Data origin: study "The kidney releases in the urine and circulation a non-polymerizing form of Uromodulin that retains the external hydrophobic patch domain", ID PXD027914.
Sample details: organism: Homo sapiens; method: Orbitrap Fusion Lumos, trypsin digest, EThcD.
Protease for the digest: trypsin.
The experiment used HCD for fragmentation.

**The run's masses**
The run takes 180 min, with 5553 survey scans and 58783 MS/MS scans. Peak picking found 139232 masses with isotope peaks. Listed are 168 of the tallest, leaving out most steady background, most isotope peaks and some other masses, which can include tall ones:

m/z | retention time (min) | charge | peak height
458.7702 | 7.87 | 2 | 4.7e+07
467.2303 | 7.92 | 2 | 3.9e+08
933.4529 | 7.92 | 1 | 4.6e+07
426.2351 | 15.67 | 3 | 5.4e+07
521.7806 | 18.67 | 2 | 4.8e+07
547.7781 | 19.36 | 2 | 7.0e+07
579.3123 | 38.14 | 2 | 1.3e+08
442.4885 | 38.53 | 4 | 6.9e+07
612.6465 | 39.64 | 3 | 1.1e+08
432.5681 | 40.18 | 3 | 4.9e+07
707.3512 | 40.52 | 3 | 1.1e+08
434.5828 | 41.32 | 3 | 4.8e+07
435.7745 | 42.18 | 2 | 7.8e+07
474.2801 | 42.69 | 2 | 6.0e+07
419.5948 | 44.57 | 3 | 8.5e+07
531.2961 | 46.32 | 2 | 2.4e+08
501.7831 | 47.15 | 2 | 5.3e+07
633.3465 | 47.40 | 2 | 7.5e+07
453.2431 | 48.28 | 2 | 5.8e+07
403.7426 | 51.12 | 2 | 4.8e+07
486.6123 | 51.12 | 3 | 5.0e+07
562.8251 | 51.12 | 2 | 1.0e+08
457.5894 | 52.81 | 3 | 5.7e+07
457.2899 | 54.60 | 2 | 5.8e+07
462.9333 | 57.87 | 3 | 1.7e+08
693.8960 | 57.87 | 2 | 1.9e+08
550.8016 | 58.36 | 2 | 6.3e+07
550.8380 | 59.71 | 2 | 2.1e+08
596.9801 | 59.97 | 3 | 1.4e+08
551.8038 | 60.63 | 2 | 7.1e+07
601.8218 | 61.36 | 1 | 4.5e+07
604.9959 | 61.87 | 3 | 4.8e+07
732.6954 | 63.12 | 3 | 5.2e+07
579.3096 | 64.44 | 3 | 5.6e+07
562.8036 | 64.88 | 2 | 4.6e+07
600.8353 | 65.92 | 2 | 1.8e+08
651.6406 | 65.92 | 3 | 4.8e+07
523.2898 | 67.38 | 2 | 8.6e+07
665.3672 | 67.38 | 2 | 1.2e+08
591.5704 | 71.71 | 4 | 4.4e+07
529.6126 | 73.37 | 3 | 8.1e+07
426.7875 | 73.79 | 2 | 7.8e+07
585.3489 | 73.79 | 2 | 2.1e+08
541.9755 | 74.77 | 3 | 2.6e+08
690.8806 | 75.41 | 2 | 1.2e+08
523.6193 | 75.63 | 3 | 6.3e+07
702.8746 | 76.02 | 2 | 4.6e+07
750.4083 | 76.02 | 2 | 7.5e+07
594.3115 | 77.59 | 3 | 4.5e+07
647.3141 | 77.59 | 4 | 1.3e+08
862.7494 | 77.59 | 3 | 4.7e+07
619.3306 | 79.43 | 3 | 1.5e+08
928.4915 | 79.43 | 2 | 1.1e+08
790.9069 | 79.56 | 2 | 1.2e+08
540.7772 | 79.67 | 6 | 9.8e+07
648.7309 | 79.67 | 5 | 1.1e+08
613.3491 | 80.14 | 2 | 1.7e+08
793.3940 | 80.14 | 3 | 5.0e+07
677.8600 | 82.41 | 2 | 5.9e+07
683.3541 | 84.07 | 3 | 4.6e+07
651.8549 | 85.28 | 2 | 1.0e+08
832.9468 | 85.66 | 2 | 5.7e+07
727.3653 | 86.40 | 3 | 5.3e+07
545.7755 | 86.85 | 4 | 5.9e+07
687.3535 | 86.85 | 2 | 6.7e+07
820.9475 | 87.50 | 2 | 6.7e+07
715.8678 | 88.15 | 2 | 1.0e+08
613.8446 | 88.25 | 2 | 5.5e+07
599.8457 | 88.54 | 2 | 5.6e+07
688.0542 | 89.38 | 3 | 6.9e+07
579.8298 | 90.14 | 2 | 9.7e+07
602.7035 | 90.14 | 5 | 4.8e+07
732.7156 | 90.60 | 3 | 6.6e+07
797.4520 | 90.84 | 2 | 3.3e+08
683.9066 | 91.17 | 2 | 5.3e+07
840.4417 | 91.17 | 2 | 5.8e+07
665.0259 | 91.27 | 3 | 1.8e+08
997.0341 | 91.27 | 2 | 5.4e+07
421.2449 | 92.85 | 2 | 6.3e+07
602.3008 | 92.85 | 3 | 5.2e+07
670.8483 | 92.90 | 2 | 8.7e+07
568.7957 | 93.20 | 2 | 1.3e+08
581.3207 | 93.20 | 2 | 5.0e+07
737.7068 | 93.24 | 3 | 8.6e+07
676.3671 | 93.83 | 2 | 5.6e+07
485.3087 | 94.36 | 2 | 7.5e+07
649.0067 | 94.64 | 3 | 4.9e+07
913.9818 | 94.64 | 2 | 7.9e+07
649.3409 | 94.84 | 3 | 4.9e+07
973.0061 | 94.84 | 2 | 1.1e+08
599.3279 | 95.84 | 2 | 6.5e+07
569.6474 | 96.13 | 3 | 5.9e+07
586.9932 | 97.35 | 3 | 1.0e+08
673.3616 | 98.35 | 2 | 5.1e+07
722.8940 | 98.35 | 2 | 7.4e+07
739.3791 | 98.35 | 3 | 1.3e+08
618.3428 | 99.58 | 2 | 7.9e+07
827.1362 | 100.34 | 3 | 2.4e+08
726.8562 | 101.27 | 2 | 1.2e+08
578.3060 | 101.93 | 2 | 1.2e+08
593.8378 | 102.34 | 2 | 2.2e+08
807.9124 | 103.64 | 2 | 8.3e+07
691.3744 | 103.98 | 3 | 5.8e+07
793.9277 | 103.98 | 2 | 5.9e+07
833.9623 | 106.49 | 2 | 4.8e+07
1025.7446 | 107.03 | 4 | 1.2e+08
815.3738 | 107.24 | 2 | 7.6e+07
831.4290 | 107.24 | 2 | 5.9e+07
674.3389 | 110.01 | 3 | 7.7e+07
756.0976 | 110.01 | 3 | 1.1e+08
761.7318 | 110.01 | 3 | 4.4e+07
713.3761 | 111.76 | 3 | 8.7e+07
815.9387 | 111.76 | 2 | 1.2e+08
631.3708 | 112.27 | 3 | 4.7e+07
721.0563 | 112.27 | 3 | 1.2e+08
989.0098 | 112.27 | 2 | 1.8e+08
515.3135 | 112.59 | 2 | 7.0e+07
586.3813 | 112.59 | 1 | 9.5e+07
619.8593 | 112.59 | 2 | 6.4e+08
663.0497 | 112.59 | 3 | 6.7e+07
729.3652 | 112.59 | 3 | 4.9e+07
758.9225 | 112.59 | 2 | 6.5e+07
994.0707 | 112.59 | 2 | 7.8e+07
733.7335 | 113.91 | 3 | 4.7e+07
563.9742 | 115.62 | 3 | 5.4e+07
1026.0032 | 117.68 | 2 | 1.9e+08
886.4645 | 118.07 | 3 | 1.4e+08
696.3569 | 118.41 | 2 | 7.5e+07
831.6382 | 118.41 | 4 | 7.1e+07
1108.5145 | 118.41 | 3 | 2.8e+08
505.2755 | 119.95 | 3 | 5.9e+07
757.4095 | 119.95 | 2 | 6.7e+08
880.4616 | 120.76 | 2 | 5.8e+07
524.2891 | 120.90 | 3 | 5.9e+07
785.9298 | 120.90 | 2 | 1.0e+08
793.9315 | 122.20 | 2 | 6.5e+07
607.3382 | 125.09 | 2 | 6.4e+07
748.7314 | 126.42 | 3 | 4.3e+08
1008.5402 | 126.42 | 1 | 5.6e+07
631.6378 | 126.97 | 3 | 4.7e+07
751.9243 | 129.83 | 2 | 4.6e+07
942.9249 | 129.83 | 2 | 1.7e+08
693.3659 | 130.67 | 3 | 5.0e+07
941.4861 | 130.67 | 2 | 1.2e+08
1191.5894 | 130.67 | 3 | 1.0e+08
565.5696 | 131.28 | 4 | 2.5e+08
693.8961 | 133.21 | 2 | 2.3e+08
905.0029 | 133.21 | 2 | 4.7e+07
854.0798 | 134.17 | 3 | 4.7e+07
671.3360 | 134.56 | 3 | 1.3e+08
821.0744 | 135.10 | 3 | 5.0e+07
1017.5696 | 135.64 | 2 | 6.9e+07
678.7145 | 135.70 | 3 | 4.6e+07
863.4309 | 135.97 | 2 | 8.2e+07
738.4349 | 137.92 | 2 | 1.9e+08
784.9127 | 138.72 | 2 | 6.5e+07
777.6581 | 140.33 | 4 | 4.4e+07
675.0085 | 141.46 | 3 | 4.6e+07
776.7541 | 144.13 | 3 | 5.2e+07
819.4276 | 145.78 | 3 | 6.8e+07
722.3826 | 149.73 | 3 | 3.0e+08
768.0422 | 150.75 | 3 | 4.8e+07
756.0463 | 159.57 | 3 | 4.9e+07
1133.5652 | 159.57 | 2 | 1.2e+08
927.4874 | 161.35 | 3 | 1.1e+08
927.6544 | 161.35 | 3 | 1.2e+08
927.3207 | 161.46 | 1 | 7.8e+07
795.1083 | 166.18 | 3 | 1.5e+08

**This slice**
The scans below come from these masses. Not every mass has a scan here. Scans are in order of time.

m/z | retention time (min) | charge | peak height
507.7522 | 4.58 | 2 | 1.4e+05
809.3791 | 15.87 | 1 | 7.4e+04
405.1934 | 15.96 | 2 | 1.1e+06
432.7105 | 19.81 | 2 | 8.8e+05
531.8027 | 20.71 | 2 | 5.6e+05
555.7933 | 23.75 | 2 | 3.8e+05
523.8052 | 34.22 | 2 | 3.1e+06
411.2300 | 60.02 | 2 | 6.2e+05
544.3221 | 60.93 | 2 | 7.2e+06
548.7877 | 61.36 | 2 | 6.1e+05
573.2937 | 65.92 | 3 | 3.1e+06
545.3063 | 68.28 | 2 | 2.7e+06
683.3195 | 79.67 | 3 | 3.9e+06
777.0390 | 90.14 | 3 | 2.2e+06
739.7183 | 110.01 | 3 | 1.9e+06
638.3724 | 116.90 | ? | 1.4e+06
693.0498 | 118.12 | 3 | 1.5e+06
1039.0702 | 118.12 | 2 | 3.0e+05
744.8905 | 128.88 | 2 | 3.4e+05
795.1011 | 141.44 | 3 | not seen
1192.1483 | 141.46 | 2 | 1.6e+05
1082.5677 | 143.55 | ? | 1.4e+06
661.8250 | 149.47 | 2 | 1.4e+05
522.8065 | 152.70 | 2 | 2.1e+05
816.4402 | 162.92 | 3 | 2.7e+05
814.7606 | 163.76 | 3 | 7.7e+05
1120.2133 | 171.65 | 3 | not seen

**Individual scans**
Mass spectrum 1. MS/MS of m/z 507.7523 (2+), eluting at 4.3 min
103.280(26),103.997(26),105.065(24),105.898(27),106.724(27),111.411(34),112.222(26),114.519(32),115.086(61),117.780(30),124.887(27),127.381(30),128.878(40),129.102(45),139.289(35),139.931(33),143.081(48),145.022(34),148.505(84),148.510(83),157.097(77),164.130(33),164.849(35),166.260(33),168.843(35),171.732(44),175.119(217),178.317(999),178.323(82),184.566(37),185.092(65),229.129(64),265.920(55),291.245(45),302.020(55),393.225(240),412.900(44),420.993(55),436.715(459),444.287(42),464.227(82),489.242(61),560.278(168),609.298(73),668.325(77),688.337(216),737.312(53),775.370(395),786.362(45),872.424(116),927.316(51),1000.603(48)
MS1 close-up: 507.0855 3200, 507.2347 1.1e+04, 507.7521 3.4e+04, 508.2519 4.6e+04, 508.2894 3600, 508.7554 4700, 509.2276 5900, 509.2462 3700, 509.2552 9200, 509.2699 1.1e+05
What it could be:
  AAPSQAANER (confidence 0.99)
Assigned peaks: a2+ (115.086), b2+ (143.081), y1+ (175.119), y8++ (436.715), y4+ (489.242), y5+ (560.278), y6+ (688.337), y7+ (775.370), y8+ (872.424)

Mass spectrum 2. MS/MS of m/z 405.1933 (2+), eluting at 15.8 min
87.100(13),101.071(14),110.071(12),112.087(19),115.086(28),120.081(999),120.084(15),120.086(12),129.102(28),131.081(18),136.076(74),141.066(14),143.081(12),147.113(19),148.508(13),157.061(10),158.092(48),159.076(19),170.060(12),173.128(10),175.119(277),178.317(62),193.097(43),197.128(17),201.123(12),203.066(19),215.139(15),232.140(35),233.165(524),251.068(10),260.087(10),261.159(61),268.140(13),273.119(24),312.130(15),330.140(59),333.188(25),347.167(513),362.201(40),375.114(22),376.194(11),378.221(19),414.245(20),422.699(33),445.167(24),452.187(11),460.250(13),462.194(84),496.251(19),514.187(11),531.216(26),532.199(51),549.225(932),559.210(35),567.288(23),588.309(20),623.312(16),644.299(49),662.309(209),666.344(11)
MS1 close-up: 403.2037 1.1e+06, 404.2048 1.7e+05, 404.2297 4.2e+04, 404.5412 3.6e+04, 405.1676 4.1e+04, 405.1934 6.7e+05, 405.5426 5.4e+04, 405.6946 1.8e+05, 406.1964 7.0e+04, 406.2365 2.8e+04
What it could be:
  FLSDGDR (confidence 0.99)
Assigned peaks: immonium R-NH3 (112.087), immonium F (120.081), y1-NH3+ (158.092), internal-LS-CO (173.128), y1+ (175.119), internal-LS (201.123), internal-SD (203.066), a2+ (233.165), internal-SDG (260.087), b2+ (261.159), y2-NH3+ (273.119), y3-NH3+ (330.140), y3+ (347.167), internal-SDGD (375.114), y4-NH3+ (445.167), y4+ (462.194), y5-H2O+ (531.216), y5-NH3+ (532.199), y5+ (549.225), y6-H2O+ (644.299), y6+ (662.309)

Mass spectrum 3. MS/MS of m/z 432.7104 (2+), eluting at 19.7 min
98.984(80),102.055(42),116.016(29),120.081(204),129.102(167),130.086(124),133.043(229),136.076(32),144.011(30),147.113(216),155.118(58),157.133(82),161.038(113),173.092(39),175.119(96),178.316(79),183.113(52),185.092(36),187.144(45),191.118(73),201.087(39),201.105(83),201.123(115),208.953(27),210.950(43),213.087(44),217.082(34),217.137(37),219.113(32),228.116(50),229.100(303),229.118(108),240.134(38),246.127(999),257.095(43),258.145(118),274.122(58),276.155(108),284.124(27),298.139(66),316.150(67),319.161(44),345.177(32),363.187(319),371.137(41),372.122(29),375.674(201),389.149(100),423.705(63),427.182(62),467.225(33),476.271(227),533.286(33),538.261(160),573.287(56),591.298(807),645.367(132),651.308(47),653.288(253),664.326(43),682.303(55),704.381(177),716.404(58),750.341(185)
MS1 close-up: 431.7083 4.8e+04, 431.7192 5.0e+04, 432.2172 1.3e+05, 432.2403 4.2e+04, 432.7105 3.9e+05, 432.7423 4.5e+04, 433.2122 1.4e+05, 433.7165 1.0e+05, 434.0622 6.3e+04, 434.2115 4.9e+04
What it could be:
  C(cam)IDLSEK (confidence 0.99)
Assigned peaks: immonium E (102.055), y1-H2O+ (129.102), y1-NH3+ (130.086), a1+ (133.043), y1+ (147.113), internal-LS-H2O (183.113), internal-LS (201.123), internal-SE (217.082), internal-ID (229.118), a2+ (246.127), y2-H2O+ (258.145), b2+ (274.122), y2+ (276.155), internal-DLS-H2O (298.139), internal-DLS (316.150), y3-H2O+ (345.177), y3+ (363.187), b3-H2O+ (371.137), b3+ (389.149), parent-H2O++ (423.705), y4+ (476.271), y5-H2O+ (573.287), y5+ (591.298), y6+ (704.381)

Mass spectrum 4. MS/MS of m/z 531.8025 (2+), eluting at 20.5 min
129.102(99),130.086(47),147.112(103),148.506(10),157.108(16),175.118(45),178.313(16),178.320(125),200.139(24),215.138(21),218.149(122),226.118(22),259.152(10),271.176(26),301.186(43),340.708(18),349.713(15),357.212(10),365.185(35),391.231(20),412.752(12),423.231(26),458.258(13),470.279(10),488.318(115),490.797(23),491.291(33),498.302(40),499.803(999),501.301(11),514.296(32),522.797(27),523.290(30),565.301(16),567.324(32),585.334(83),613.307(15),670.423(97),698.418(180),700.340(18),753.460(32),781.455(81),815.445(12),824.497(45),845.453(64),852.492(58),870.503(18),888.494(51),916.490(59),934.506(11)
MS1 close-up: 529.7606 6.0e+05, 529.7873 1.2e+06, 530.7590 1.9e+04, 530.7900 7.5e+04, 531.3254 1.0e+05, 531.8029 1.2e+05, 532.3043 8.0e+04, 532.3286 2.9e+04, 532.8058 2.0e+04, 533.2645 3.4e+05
What it could be:
  RELVSIM(ox)AK (confidence 0.99)
Assigned peaks: y1-H2O+ (129.102), y1-NH3+ (130.086), y1+ (147.112), y2-H2O+ (200.139), y2+ (218.149), y3-CH4SO+ (301.186), b6-H2O++ (340.708), b6++ (349.713), y3+ (365.185), b7++ (423.231), b4+ (498.302), parent-CH4SO++ (499.803), y5-CH4SO+ (501.301), parent-H2O++ (522.797), parent-NH3++ (523.290), y5+ (565.301), b5-H2O+ (567.324), b5+ (585.334), a6+ (670.423), b6+ (698.418), b7-CH4SO+ (781.455), b7+ (845.453), b8-CH4SO+ (852.492), a8+ (888.494), b8+ (916.490)

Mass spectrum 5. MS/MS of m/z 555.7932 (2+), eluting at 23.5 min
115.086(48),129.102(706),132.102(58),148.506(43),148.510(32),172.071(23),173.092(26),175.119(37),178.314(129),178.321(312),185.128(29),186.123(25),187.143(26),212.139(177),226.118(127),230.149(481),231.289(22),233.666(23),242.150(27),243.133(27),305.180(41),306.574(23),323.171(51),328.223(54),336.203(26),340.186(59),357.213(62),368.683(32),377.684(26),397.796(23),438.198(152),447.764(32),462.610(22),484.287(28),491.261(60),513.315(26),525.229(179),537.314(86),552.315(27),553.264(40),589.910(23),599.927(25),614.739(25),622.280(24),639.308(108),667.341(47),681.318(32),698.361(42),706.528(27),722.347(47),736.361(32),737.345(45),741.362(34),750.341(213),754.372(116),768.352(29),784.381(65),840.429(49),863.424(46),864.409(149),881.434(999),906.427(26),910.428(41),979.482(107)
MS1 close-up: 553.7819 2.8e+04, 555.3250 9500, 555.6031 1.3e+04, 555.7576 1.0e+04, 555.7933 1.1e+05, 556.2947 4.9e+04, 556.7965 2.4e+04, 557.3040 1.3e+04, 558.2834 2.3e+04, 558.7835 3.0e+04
What it could be:
  TKPPQDSPQL (confidence 0.75)
  TKPPENSPQL (confidence 0.15)
More than one peptide fits the precursor and some of the fragments.
Assigned peaks (first sequence): y1+ (132.102), b2-H2O+ (212.139), internal-PQ (226.118), b2+ (230.149), y2-H2O+ (242.150), y2-NH3+ (243.133), internal-PPQ (323.171), y3-NH3+ (340.186), y3+ (357.213), b7-H2O++ (368.683), internal-PPQD (438.198), internal-PPQDS (525.229), b5+ (552.315), internal-PPQDSP (622.280), b6+ (667.341), b7-H2O+ (736.361), b7-NH3+ (737.345), b7+ (754.372), y7+ (784.381), y8-H2O+ (863.424), y8-NH3+ (864.409), y8+ (881.434), b9+ (979.482)

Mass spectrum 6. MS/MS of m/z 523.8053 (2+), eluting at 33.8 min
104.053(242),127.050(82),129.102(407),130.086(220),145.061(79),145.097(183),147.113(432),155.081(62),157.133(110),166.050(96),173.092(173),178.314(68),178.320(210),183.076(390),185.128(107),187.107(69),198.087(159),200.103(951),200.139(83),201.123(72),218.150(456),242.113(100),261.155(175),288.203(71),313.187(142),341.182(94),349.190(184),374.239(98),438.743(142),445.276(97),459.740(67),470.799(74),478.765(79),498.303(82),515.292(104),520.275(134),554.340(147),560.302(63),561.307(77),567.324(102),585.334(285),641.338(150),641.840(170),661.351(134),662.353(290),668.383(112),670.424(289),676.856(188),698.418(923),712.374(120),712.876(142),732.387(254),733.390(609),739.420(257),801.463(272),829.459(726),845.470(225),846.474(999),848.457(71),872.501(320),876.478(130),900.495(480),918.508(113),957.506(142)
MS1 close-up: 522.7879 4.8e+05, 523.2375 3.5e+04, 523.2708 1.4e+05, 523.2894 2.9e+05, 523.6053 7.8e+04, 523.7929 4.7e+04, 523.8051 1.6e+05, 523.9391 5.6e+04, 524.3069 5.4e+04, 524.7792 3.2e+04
Against scan 4, this peptide measures about 15.99 Da lighter. Shared peaks include scan 4's b4+, b5+, b6+, y1+ and y2+. Moved by the same mass: scan 4's b7+ to 829.459, b8+ to 900.495, y3+ to 349.190.
What it could be:
  RELVSIMAK (confidence 0.99)
Assigned peaks: immonium M (104.053), y1-H2O+ (129.102), y1-NH3+ (130.086), y1+ (147.113), y2-H2O+ (200.139), y2-NH3+ (201.123), y2+ (218.150), y3+ (349.190), b4+ (498.303), parent-NH3++ (515.292), b5-H2O+ (567.324), b5+ (585.334), a6+ (670.424), b6+ (698.418), a7+ (801.463), b7+ (829.459), a8+ (872.501), b8+ (900.495)
Likely also present: AQLATDALGGK (2+, m/z 522.79): b2+ (200.103), y3+ (261.155), b3+ (313.187), y4+ (374.239), y5+ (445.276), y6+ (560.302), y7+ (661.351), y8+ (732.387), y9+ (845.470)

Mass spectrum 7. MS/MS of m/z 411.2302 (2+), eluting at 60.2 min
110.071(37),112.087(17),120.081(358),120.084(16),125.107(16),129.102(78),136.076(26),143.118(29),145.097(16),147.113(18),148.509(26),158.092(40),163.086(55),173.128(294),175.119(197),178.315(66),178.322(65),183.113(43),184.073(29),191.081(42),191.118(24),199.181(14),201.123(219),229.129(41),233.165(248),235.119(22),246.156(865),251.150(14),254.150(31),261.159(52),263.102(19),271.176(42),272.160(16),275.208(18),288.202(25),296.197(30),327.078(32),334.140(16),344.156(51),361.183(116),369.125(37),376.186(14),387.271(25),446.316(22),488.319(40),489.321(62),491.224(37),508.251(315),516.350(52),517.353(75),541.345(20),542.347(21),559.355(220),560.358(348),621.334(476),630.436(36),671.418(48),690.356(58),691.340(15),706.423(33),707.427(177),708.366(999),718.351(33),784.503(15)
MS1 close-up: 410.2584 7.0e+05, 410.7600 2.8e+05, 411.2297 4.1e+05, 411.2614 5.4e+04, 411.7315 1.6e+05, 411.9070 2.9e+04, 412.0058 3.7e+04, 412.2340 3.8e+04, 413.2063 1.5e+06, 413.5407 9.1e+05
What it could be:
  ISLFDAR (confidence 0.98)
Assigned peaks: immonium R-NH3 (112.087), immonium F (120.081), y1-NH3+ (158.092), a2+ (173.128), y1+ (175.119), b2-H2O+ (183.113), b2+ (201.123), y2-NH3+ (229.129), internal-LF-CO (233.165), y2+ (246.156), internal-LF (261.159), internal-FD (263.102), b3-H2O+ (296.197), internal-FDA (334.140), y3-NH3+ (344.156), y3+ (361.183), internal-LFD (376.186), y4-NH3+ (491.224), y4+ (508.251), y5+ (621.334), y6-H2O+ (690.356), y6-NH3+ (691.340), y6+ (708.366)

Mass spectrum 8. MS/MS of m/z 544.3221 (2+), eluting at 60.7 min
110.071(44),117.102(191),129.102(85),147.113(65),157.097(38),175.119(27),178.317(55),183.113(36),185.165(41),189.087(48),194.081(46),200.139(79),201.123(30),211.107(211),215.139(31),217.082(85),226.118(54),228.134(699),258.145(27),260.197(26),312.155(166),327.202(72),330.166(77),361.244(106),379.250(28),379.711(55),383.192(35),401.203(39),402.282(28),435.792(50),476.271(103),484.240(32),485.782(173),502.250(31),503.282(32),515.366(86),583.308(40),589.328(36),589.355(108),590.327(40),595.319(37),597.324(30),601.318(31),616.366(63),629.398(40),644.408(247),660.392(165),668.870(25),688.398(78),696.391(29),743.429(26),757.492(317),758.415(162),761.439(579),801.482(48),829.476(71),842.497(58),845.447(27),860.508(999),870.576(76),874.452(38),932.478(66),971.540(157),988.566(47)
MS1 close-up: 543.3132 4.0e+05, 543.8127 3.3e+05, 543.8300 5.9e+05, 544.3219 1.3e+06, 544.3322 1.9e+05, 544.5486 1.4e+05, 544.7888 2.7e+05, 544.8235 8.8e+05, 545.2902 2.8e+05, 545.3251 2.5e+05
What it could be:
  VQVTALDTLK (confidence 0.75)
  VQVTAIDTLK (confidence 0.25)
The sequence fits with Ile and with Leu.
Assigned peaks (first sequence): y1-H2O+ (129.102), y1+ (147.113), internal-VT-H2O (183.113), internal-DT-CO (189.087), a2+ (200.139), internal-VT (201.123), b2-NH3+ (211.107), internal-TL (215.139), internal-DT (217.082), b2+ (228.134), y2+ (260.197), internal-LDT-H2O (312.155), b3+ (327.202), internal-LDT (330.166), y3+ (361.244), internal-TALD (401.203), y4+ (476.271), y9-H2O++ (485.782), y5+ (589.355), y6+ (660.392), y7-H2O+ (743.429), y7+ (761.439), y8-H2O+ (842.497), y8+ (860.508), y9-NH3+ (971.540), y9+ (988.566)

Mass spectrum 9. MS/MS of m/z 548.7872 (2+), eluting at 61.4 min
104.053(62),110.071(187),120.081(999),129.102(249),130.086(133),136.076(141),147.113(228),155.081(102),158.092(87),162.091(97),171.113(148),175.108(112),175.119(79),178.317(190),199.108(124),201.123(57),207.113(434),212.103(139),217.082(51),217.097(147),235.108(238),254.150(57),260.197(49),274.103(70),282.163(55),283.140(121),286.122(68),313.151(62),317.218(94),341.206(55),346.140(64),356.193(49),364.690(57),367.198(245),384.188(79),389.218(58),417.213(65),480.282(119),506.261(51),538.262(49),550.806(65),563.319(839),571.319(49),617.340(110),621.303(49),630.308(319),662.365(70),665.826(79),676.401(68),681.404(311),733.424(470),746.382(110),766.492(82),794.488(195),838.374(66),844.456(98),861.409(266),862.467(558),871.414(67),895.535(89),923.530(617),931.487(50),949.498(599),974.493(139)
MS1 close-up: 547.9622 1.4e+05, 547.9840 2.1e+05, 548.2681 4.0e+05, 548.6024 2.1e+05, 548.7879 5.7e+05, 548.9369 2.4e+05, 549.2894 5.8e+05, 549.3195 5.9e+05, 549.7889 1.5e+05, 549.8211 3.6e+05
What it could be:
  FSEGLPVGYK (confidence 0.99)
Assigned peaks: immonium F (120.081), y1-H2O+ (129.102), y1-NH3+ (130.086), immonium Y (136.076), y1+ (147.113), internal-GL (171.113), a2+ (207.113), internal-SE (217.082), b2-H2O+ (217.097), b2+ (235.108), internal-PVG (254.150), internal-SEG (274.103), y5++ (282.163), b3-H2O+ (346.140), y3+ (367.198), internal-PVGY (417.213), y5+ (563.319), y6+ (676.401), y7+ (733.424), y8-H2O+ (844.456), y8+ (862.467), y9-H2O+ (931.487), y9+ (949.498)
Likely also present: TPNAPGMLDEHYGLK (3+, m/z 548.27): b2+ (199.108), y2+ (260.197), b3+ (313.151), y3+ (317.218), b4+ (384.188), y4+ (480.282), b6+ (538.262), y5+ (617.340), y6+ (746.382), y7+ (861.409), y8+ (974.493)

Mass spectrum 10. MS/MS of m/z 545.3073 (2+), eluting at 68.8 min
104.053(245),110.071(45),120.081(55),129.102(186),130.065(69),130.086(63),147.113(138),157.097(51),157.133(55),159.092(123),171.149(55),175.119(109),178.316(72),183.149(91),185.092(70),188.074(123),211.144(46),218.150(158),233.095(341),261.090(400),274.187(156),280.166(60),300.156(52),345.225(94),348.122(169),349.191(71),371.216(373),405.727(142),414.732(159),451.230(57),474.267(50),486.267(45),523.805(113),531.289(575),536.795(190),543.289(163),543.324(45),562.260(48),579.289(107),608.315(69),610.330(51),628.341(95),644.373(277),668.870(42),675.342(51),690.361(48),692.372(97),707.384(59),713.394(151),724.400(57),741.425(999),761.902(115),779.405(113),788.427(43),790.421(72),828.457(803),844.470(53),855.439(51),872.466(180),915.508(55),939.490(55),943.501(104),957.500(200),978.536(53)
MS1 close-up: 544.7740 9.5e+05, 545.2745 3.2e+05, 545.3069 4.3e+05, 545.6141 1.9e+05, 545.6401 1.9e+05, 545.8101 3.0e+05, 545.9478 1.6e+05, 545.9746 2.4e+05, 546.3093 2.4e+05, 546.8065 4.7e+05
Relative to scan 6, the neutral mass is about 43.00 Da heavier. Recurring here: scan 6's y1+, y2+ and y3+. Moved by the same mass: scan 6's b5+ to 628.341, b6+ to 741.425, b7+ to 872.466, b8+ to 943.501.
What it could be:
  (carb)-RELVSIMAK (confidence 0.60)
Assigned peaks: immonium M (104.053), y1-H2O+ (129.102), y1-NH3+ (130.086), y1+ (147.113), y2+ (218.150), y3+ (349.191), b6++ (371.216), parent-NH3++ (536.795), b5-H2O+ (610.330), b5+ (628.341), b6-NH3+ (724.400), b6+ (741.425), a7+ (844.470), b7-NH3+ (855.439), b7+ (872.466), a8+ (915.508), b8+ (943.501)

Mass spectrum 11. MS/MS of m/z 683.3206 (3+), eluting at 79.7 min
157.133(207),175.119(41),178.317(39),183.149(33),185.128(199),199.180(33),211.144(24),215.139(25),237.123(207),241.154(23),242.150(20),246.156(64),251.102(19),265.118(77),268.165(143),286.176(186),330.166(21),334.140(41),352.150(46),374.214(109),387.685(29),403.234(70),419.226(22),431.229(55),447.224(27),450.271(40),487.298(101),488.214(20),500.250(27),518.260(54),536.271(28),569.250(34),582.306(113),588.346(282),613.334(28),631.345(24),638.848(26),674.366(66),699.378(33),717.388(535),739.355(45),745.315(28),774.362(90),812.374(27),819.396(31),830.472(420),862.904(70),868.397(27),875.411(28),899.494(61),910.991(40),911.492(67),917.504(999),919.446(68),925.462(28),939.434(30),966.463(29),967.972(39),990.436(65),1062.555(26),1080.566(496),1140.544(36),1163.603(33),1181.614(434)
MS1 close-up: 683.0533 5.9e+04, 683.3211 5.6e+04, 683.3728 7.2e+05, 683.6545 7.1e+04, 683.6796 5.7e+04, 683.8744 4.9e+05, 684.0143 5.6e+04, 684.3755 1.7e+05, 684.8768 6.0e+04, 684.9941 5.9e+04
What it could be:
  QEPFENVTIDTPEESQGK (confidence 0.90)
Assigned peaks: y7++ (387.685), y4+ (419.226), b6+ (745.315), y7+ (774.362), y8+ (875.411), y9+ (990.436)
Likely also present: ALTYSLETLQAR (2+, m/z 683.37): y1+ (175.119), b2+ (185.128), y2+ (246.156), b3+ (286.176), y3+ (374.214), y4+ (487.298), b5+ (536.271), y5+ (588.346), y6+ (717.388), y7+ (830.472), y8+ (917.504), y9+ (1080.566), y10+ (1181.614)

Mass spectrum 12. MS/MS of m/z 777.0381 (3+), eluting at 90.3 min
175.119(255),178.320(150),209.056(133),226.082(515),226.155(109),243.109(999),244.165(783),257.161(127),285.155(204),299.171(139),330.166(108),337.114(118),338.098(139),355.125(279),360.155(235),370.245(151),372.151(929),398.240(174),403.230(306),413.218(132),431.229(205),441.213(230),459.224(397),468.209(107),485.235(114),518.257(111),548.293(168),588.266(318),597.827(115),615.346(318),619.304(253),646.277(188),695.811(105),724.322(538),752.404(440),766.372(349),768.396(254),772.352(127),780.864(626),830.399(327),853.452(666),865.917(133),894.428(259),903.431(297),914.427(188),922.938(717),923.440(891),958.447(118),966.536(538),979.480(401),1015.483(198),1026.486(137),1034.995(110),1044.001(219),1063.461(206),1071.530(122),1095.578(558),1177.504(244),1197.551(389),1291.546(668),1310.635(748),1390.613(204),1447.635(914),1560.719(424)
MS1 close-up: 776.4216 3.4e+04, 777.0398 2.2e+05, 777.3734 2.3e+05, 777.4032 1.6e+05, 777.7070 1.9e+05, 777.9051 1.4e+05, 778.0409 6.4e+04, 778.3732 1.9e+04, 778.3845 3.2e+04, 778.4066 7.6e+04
What it could be:
  NQELGGAVLGVNNC(cam)HFTDLDR (confidence 0.99)
Assigned peaks: y1+ (175.119), b2-NH3+ (226.082), b2+ (243.109), internal-GGAV (285.155), internal-LGGA (299.171), internal-TDL (330.166), b3-NH3+ (355.125), b3+ (372.151), y3+ (403.230), b4-NH3+ (468.209), b4+ (485.235), y4+ (518.257), y5+ (619.304), y10++ (646.277), y11++ (695.811), y12++ (724.322), y6+ (766.372), y13-NH3++ (772.352), y13++ (780.864), y14++ (830.399), y15++ (865.917), y16++ (894.428), y7+ (903.431), y17-NH3++ (914.427), y17++ (922.938), y17++ M+1 (923.440), y18++ (979.480), y19-H2O++ (1034.995), y19++ (1044.001), y8+ (1063.461), y9+ (1177.504), y10+ (1291.546), y11+ (1390.613), y12+ (1447.635), y13+ (1560.719)

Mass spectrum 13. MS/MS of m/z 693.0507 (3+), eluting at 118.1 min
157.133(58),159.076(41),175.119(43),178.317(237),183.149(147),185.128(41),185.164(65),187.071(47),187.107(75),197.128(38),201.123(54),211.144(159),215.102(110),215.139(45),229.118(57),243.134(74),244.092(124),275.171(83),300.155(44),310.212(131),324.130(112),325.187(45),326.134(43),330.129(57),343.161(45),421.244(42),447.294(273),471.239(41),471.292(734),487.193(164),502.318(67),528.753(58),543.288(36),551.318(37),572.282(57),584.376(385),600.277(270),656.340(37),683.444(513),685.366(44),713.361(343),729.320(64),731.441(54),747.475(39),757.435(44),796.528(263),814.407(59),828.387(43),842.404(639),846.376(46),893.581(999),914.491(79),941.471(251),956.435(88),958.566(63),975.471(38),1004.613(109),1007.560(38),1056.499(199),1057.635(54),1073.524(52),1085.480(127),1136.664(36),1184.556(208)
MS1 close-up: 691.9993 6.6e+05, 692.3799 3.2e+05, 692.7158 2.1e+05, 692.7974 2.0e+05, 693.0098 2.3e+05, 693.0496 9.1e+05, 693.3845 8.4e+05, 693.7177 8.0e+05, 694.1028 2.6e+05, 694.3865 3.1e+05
What it could be:
  GEHYLLEVDQPLVLPVGAK (confidence 0.99)
Assigned peaks: a2+ (159.076), internal-PL-CO (183.149), b2+ (187.071), internal-VD-CO (187.107), internal-PV (197.128), y2-NH3+ (201.123), internal-PL (211.144), internal-VD (215.102), internal-LE-CO (215.139), internal-EV (229.118), internal-LE (243.134), internal-DQ (244.092), y3+ (275.171), internal-PLV (310.212), b3+ (324.130), internal-PVGA (325.187), internal-VDQ (343.161), y9++ (447.294), b8++ (471.239), y5+ (471.292), b4+ (487.193), b9++ (528.753), a5+ (572.282), y6+ (584.376), b5+ (600.277), y7+ (683.444), a6+ (685.366), b6+ (713.361), y8+ (796.528), a7+ (814.407), b7+ (842.404), y9+ (893.581), b8+ (941.471), y10-NH3+ (1004.613), b9+ (1056.499), y11+ (1136.664), b10+ (1184.556)

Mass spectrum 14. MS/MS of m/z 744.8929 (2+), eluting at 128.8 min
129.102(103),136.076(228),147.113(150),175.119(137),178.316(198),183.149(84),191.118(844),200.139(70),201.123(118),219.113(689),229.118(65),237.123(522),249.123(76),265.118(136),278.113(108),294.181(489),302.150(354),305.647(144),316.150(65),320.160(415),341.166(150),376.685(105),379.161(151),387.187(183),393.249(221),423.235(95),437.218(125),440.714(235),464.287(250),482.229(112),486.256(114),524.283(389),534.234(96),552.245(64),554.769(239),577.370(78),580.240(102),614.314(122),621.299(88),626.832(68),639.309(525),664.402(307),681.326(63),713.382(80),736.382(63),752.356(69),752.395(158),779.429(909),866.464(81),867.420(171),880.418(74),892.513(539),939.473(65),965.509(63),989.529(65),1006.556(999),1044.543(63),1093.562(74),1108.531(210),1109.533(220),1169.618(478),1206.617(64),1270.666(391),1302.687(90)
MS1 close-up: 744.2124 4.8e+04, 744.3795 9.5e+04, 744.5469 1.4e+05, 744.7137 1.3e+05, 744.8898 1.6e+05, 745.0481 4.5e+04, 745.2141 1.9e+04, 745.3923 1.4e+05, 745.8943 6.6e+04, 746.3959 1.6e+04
What it could be:
  AFTYNIDSLAVFK (confidence 0.99)
Assigned peaks: y1-H2O+ (129.102), immonium Y (136.076), y1+ (147.113), a2+ (191.118), internal-SL (201.123), b2+ (219.113), internal-ID (229.118), internal-TY-CO (237.123), internal-FT (249.123), internal-TY (265.118), internal-YN (278.113), y2+ (294.181), b3-H2O+ (302.150), internal-IDS (316.150), b3+ (320.160), internal-TYN (379.161), internal-DSLA (387.187), y3+ (393.249), y4+ (464.287), y5+ (577.370), b5-NH3+ (580.240), y11-H2O++ (626.832), y6+ (664.402), parent-NH3++ (736.382), y7+ (779.429), y8+ (892.513), y9-NH3+ (989.529), y9+ (1006.556), y10+ (1169.618), y11+ (1270.666)
Likely also present: MRGHQAAQLDPLGLWKRPAPADLSINHYGLTNADLDTTFR (6+, m/z 744.22): y1+ (175.119), y3+ (423.235), b4+ (482.229), y4+ (524.283), y5+ (639.309), b6+ (681.326), b7+ (752.356), y6+ (752.395), y7+ (867.420), b8+ (880.418), b10+ (1108.531)

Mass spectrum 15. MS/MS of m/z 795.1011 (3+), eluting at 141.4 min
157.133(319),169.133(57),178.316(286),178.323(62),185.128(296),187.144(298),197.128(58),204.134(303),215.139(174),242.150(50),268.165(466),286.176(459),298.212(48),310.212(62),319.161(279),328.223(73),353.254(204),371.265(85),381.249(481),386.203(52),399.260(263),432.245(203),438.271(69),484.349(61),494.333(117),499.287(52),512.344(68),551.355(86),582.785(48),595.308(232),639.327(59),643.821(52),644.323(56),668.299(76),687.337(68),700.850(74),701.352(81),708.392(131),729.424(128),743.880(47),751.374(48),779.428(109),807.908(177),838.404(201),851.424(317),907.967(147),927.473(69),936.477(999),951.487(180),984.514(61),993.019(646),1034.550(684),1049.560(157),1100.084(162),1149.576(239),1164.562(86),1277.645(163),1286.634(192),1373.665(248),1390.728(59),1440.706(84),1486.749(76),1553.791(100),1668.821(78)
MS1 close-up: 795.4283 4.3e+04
What it could be:
  ALTILGLSGALSHDPSAALYIDGK (confidence 0.99)
Assigned peaks: a2+ (157.133), b2+ (185.128), internal-LT-CO (187.144), internal-LT-H2O (197.128), y2+ (204.134), internal-LT (215.139), internal-GAL (242.150), b3-H2O+ (268.165), b3+ (286.176), internal-LTI-H2O (310.212), y3+ (319.161), internal-LTI (328.223), a4+ (371.265), b4-H2O+ (381.249), b4+ (399.260), y4+ (432.245), a5+ (484.349), b5-H2O+ (494.333), b5+ (512.344), b6-H2O+ (551.355), y5+ (595.308), y12++ (643.821), y12++ M+1 (644.323), y13++ (687.337), y6+ (708.392), y14++ (743.880), y7+ (779.428), y16++ (807.908), y17++ (851.424), y18++ (907.967), y19-H2O++ (927.473), y19++ (936.477), y20-NH3++ (984.514), y20++ (993.019), y10+ (1034.550), y21++ (1049.560), y22++ (1100.084), y11+ (1149.576), y12+ (1286.634), y13+ (1373.665), y14+ (1486.749)

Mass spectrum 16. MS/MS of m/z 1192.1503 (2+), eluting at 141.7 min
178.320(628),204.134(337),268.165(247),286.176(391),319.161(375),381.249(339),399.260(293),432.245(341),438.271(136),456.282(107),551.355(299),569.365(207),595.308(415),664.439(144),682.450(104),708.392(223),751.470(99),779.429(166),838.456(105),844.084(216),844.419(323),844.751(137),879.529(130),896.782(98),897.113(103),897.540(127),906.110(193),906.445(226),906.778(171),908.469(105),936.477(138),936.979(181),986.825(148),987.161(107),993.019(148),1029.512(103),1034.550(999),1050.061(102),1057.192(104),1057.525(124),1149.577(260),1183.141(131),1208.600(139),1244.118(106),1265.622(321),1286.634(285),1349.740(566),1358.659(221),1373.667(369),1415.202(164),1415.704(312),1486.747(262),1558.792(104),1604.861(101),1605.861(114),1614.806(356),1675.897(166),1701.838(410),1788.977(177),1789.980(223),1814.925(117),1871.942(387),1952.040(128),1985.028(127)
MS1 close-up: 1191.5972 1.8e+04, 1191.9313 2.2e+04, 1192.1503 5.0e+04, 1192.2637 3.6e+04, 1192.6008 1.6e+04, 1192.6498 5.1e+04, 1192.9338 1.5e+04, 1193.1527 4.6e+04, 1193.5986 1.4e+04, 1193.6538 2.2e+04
The same neutral mass as scan 15, in a different charge state and at about the same time. Shared peaks include that scan's y7+, y10+, y11+, y12+, y13+, y14+, y19++ and y20++.
What it could be:
  ALTILGLSGALSHDPSAALYIDGK (confidence 0.99)
Assigned peaks: y2+ (204.134), b3-H2O+ (268.165), b3+ (286.176), y3+ (319.161), b4-H2O+ (381.249), b4+ (399.260), y4+ (432.245), b6-H2O+ (551.355), b6+ (569.365), y5+ (595.308), b7-H2O+ (664.439), b7+ (682.450), y6+ (708.392), b8-H2O+ (751.470), y7+ (779.429), b18++ (838.456), b10-H2O+ (879.529), b10+ (897.540), y19++ (936.477), y19++ M+1 (936.979), y20++ (993.019), y10+ (1034.550), y11+ (1149.577), parent-H2O++ (1183.141), y12+ (1286.634), b14+ (1349.740), y13+ (1373.667), y14+ (1486.747), b17+ (1604.861), b17+ M+1 (1605.861), y16+ (1614.806), b18+ (1675.897), y17+ (1701.838), b19+ (1788.977), b19+ M+1 (1789.980), y18+ (1814.925), y19+ (1871.942), b20+ (1952.040), y20+ (1985.028)

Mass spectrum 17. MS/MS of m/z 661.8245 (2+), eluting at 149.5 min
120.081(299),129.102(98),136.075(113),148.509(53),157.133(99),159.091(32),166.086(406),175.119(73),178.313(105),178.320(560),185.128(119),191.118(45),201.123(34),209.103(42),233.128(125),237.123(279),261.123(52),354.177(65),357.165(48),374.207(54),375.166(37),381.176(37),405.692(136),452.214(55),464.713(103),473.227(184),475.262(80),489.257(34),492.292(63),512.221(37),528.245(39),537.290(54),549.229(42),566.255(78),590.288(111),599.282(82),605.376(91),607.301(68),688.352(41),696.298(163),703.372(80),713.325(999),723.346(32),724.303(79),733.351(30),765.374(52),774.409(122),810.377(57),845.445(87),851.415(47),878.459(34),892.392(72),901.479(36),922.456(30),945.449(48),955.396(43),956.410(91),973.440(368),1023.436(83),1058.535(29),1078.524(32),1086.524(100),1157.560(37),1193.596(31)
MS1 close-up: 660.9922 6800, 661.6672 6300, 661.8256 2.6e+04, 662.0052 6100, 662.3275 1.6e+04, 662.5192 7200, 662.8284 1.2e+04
What it could be:
  FPDPAANPYLAF (confidence 0.98)
Assigned peaks: immonium F (120.081), immonium Y (136.075), internal-LA-CO (157.133), y1+ (166.086), internal-LA (185.128), internal-PY-CO (233.128), y2+ (237.123), internal-PY (261.123), internal-PAAN (354.177), internal-PYL (374.207), internal-NPY (375.166), internal-PDPA (381.176), internal-PDPAA (452.214), b5+ (528.245), internal-PDPAAN (566.255), b6+ (599.282), b7-NH3+ (696.298), b7+ (713.325), b8+ (810.377), a9+ (945.449), b9-NH3+ (956.410), b9+ (973.440), a10+ (1058.535), y10+ (1078.524), b10+ (1086.524), b11+ (1157.560)

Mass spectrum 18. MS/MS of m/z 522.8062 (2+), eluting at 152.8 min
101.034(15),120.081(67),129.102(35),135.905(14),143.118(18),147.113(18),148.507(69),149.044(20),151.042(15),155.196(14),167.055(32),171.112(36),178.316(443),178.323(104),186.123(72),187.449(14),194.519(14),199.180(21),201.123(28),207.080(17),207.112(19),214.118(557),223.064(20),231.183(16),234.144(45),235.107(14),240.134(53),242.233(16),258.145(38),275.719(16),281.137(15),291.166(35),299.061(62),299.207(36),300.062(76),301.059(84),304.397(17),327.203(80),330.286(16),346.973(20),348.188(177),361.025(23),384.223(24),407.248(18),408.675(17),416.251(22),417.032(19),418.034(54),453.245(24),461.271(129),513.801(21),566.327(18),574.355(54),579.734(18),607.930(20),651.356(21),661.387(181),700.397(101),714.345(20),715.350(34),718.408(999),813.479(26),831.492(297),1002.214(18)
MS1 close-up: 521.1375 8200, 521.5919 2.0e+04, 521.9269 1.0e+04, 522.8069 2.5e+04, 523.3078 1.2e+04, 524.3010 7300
What it could be:
  (carb)-GLLGSLLGGSK (confidence 0.85)
Assigned peaks: b1+ (101.034), y1-H2O+ (129.102), internal-LG-CO (143.118), y1+ (147.113), internal-LG (171.112), a2+ (186.123), internal-SL (201.123), b2+ (214.118), y2+ (234.144), internal-LGS-H2O (240.134), internal-LGS (258.145), y3+ (291.166), a3+ (299.207), b3+ (327.203), y4+ (348.188), b4+ (384.223), y9-H2O++ (407.248), y9++ (416.251), b5-H2O+ (453.245), y5+ (461.271), parent-H2O++ (513.801), b6-H2O+ (566.327), y6+ (574.355), y7+ (661.387), y8-H2O+ (700.397), y8+ (718.408), y9-H2O+ (813.479), y9+ (831.492)

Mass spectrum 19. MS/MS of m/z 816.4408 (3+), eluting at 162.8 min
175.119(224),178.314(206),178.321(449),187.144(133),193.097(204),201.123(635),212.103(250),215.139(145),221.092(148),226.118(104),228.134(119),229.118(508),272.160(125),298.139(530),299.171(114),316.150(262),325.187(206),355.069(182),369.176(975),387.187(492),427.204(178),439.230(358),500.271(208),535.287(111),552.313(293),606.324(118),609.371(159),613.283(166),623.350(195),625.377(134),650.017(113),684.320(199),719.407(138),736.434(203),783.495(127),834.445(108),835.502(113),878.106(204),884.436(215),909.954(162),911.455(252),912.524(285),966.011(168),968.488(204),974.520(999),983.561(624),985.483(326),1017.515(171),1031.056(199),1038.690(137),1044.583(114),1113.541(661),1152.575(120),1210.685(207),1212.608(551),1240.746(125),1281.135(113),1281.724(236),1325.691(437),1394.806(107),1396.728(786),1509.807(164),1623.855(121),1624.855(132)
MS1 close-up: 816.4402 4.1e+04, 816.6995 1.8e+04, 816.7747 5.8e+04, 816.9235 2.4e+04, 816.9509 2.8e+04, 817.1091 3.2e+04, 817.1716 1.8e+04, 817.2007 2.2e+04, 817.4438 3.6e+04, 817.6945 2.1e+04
What it could be:
  DLSALPNLNVALIQTSLAWHDR (confidence 0.99)
Assigned peaks: y1+ (175.119), a2+ (201.123), internal-PN (212.103), internal-NL (228.134), b2+ (229.118), internal-LSA (272.160), b3-H2O+ (298.139), b3+ (316.150), internal-LPN (325.187), b4-H2O+ (369.176), b4+ (387.187), y3+ (427.204), internal-PNLN (439.230), b5+ (500.271), y4+ (613.283), y5+ (684.320), y7+ (884.436), y17-NH3++ (966.011), y17++ (974.520), y8+ (985.483), y18++ (1031.056), y9+ (1113.541), y13+ (1509.807), y14+ (1623.855), y14+ M+1 (1624.855)

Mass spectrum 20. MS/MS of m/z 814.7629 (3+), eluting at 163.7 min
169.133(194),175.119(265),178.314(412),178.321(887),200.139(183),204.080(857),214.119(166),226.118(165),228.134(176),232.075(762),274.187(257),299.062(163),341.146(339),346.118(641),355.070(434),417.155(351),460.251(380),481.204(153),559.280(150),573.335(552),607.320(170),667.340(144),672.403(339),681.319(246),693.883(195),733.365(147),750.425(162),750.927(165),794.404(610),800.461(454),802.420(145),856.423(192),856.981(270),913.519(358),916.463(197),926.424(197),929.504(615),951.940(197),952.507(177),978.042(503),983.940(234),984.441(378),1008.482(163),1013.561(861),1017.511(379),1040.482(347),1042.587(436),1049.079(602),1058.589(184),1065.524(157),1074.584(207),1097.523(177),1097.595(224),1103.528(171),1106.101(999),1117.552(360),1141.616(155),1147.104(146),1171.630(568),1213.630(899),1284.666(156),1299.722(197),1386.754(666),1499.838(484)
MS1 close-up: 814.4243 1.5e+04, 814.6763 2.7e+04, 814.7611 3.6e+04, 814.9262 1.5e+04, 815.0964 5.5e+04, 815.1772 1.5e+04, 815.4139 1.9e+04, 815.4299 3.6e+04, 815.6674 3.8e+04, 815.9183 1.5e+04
What it could be:
  C(cam)ANAAELNVLSKELEQVLGEVR (confidence 0.99)
Assigned peaks: y1+ (175.119), internal-LN-CO (200.139), a2+ (204.080), internal-NV (214.119), internal-LN (228.134), b2+ (232.075), y2+ (274.187), b3+ (346.118), b4+ (417.155), y4+ (460.251), y5+ (573.335), y6+ (672.403), y12++ (693.883), y13++ (750.425), y13++ M+1 (750.927), y7+ (800.461), y15++ (856.981), y16++ (913.519), y8+ (929.504), y17++ (978.042), y18++ (1013.561), y9+ (1042.587), y19++ (1049.079), y20-NH3++ (1097.595), y20++ (1106.101), y21++ (1141.616), y10+ (1171.630), y11+ (1299.722), y12+ (1386.754), y13+ (1499.838)

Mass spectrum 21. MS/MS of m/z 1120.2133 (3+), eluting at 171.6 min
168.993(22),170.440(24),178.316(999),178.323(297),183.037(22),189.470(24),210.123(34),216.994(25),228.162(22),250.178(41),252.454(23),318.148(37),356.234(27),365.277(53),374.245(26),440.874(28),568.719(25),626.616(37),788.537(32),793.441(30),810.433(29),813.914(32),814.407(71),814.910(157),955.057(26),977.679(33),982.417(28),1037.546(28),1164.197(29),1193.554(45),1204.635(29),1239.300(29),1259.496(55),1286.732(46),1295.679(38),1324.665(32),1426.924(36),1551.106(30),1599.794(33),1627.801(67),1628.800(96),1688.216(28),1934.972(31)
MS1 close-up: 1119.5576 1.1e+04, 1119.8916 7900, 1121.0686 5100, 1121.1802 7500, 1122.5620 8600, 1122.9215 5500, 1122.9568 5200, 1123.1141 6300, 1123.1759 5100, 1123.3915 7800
What it could be: no peptide assigned

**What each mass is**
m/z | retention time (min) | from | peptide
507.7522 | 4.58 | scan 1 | AAPSQAANER
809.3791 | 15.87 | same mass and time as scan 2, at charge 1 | FLSDGDR
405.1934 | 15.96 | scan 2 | FLSDGDR
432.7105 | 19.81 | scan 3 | C(cam)IDLSEK
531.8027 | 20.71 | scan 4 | RELVSIM(ox)AK
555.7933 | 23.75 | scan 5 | TKPPQDSPQL (uncertain)
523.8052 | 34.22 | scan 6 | RELVSIMAK
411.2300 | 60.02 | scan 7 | ISLFDAR
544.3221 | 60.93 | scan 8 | VQVTALDTLK (I or L uncertain)
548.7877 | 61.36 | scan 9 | FSEGLPVGYK
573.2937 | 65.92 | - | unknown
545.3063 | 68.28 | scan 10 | (carb)-RELVSIMAK (uncertain)
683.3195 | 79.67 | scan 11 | QEPFENVTIDTPEESQGK
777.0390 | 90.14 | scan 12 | NQELGGAVLGVNNC(cam)HFTDLDR
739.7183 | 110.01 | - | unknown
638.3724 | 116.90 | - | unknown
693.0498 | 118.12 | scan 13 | GEHYLLEVDQPLVLPVGAK
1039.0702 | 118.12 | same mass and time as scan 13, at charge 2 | GEHYLLEVDQPLVLPVGAK
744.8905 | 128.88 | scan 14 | AFTYNIDSLAVFK
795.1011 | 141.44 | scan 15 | ALTILGLSGALSHDPSAALYIDGK
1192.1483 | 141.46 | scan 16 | ALTILGLSGALSHDPSAALYIDGK
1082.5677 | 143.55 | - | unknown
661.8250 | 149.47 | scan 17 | FPDPAANPYLAF
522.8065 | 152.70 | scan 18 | (carb)-GLLGSLLGGSK
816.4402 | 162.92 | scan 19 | DLSALPNLNVALIQTSLAWHDR
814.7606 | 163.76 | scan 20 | C(cam)ANAAELNVLSKELEQVLGEVR
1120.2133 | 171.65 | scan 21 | unknown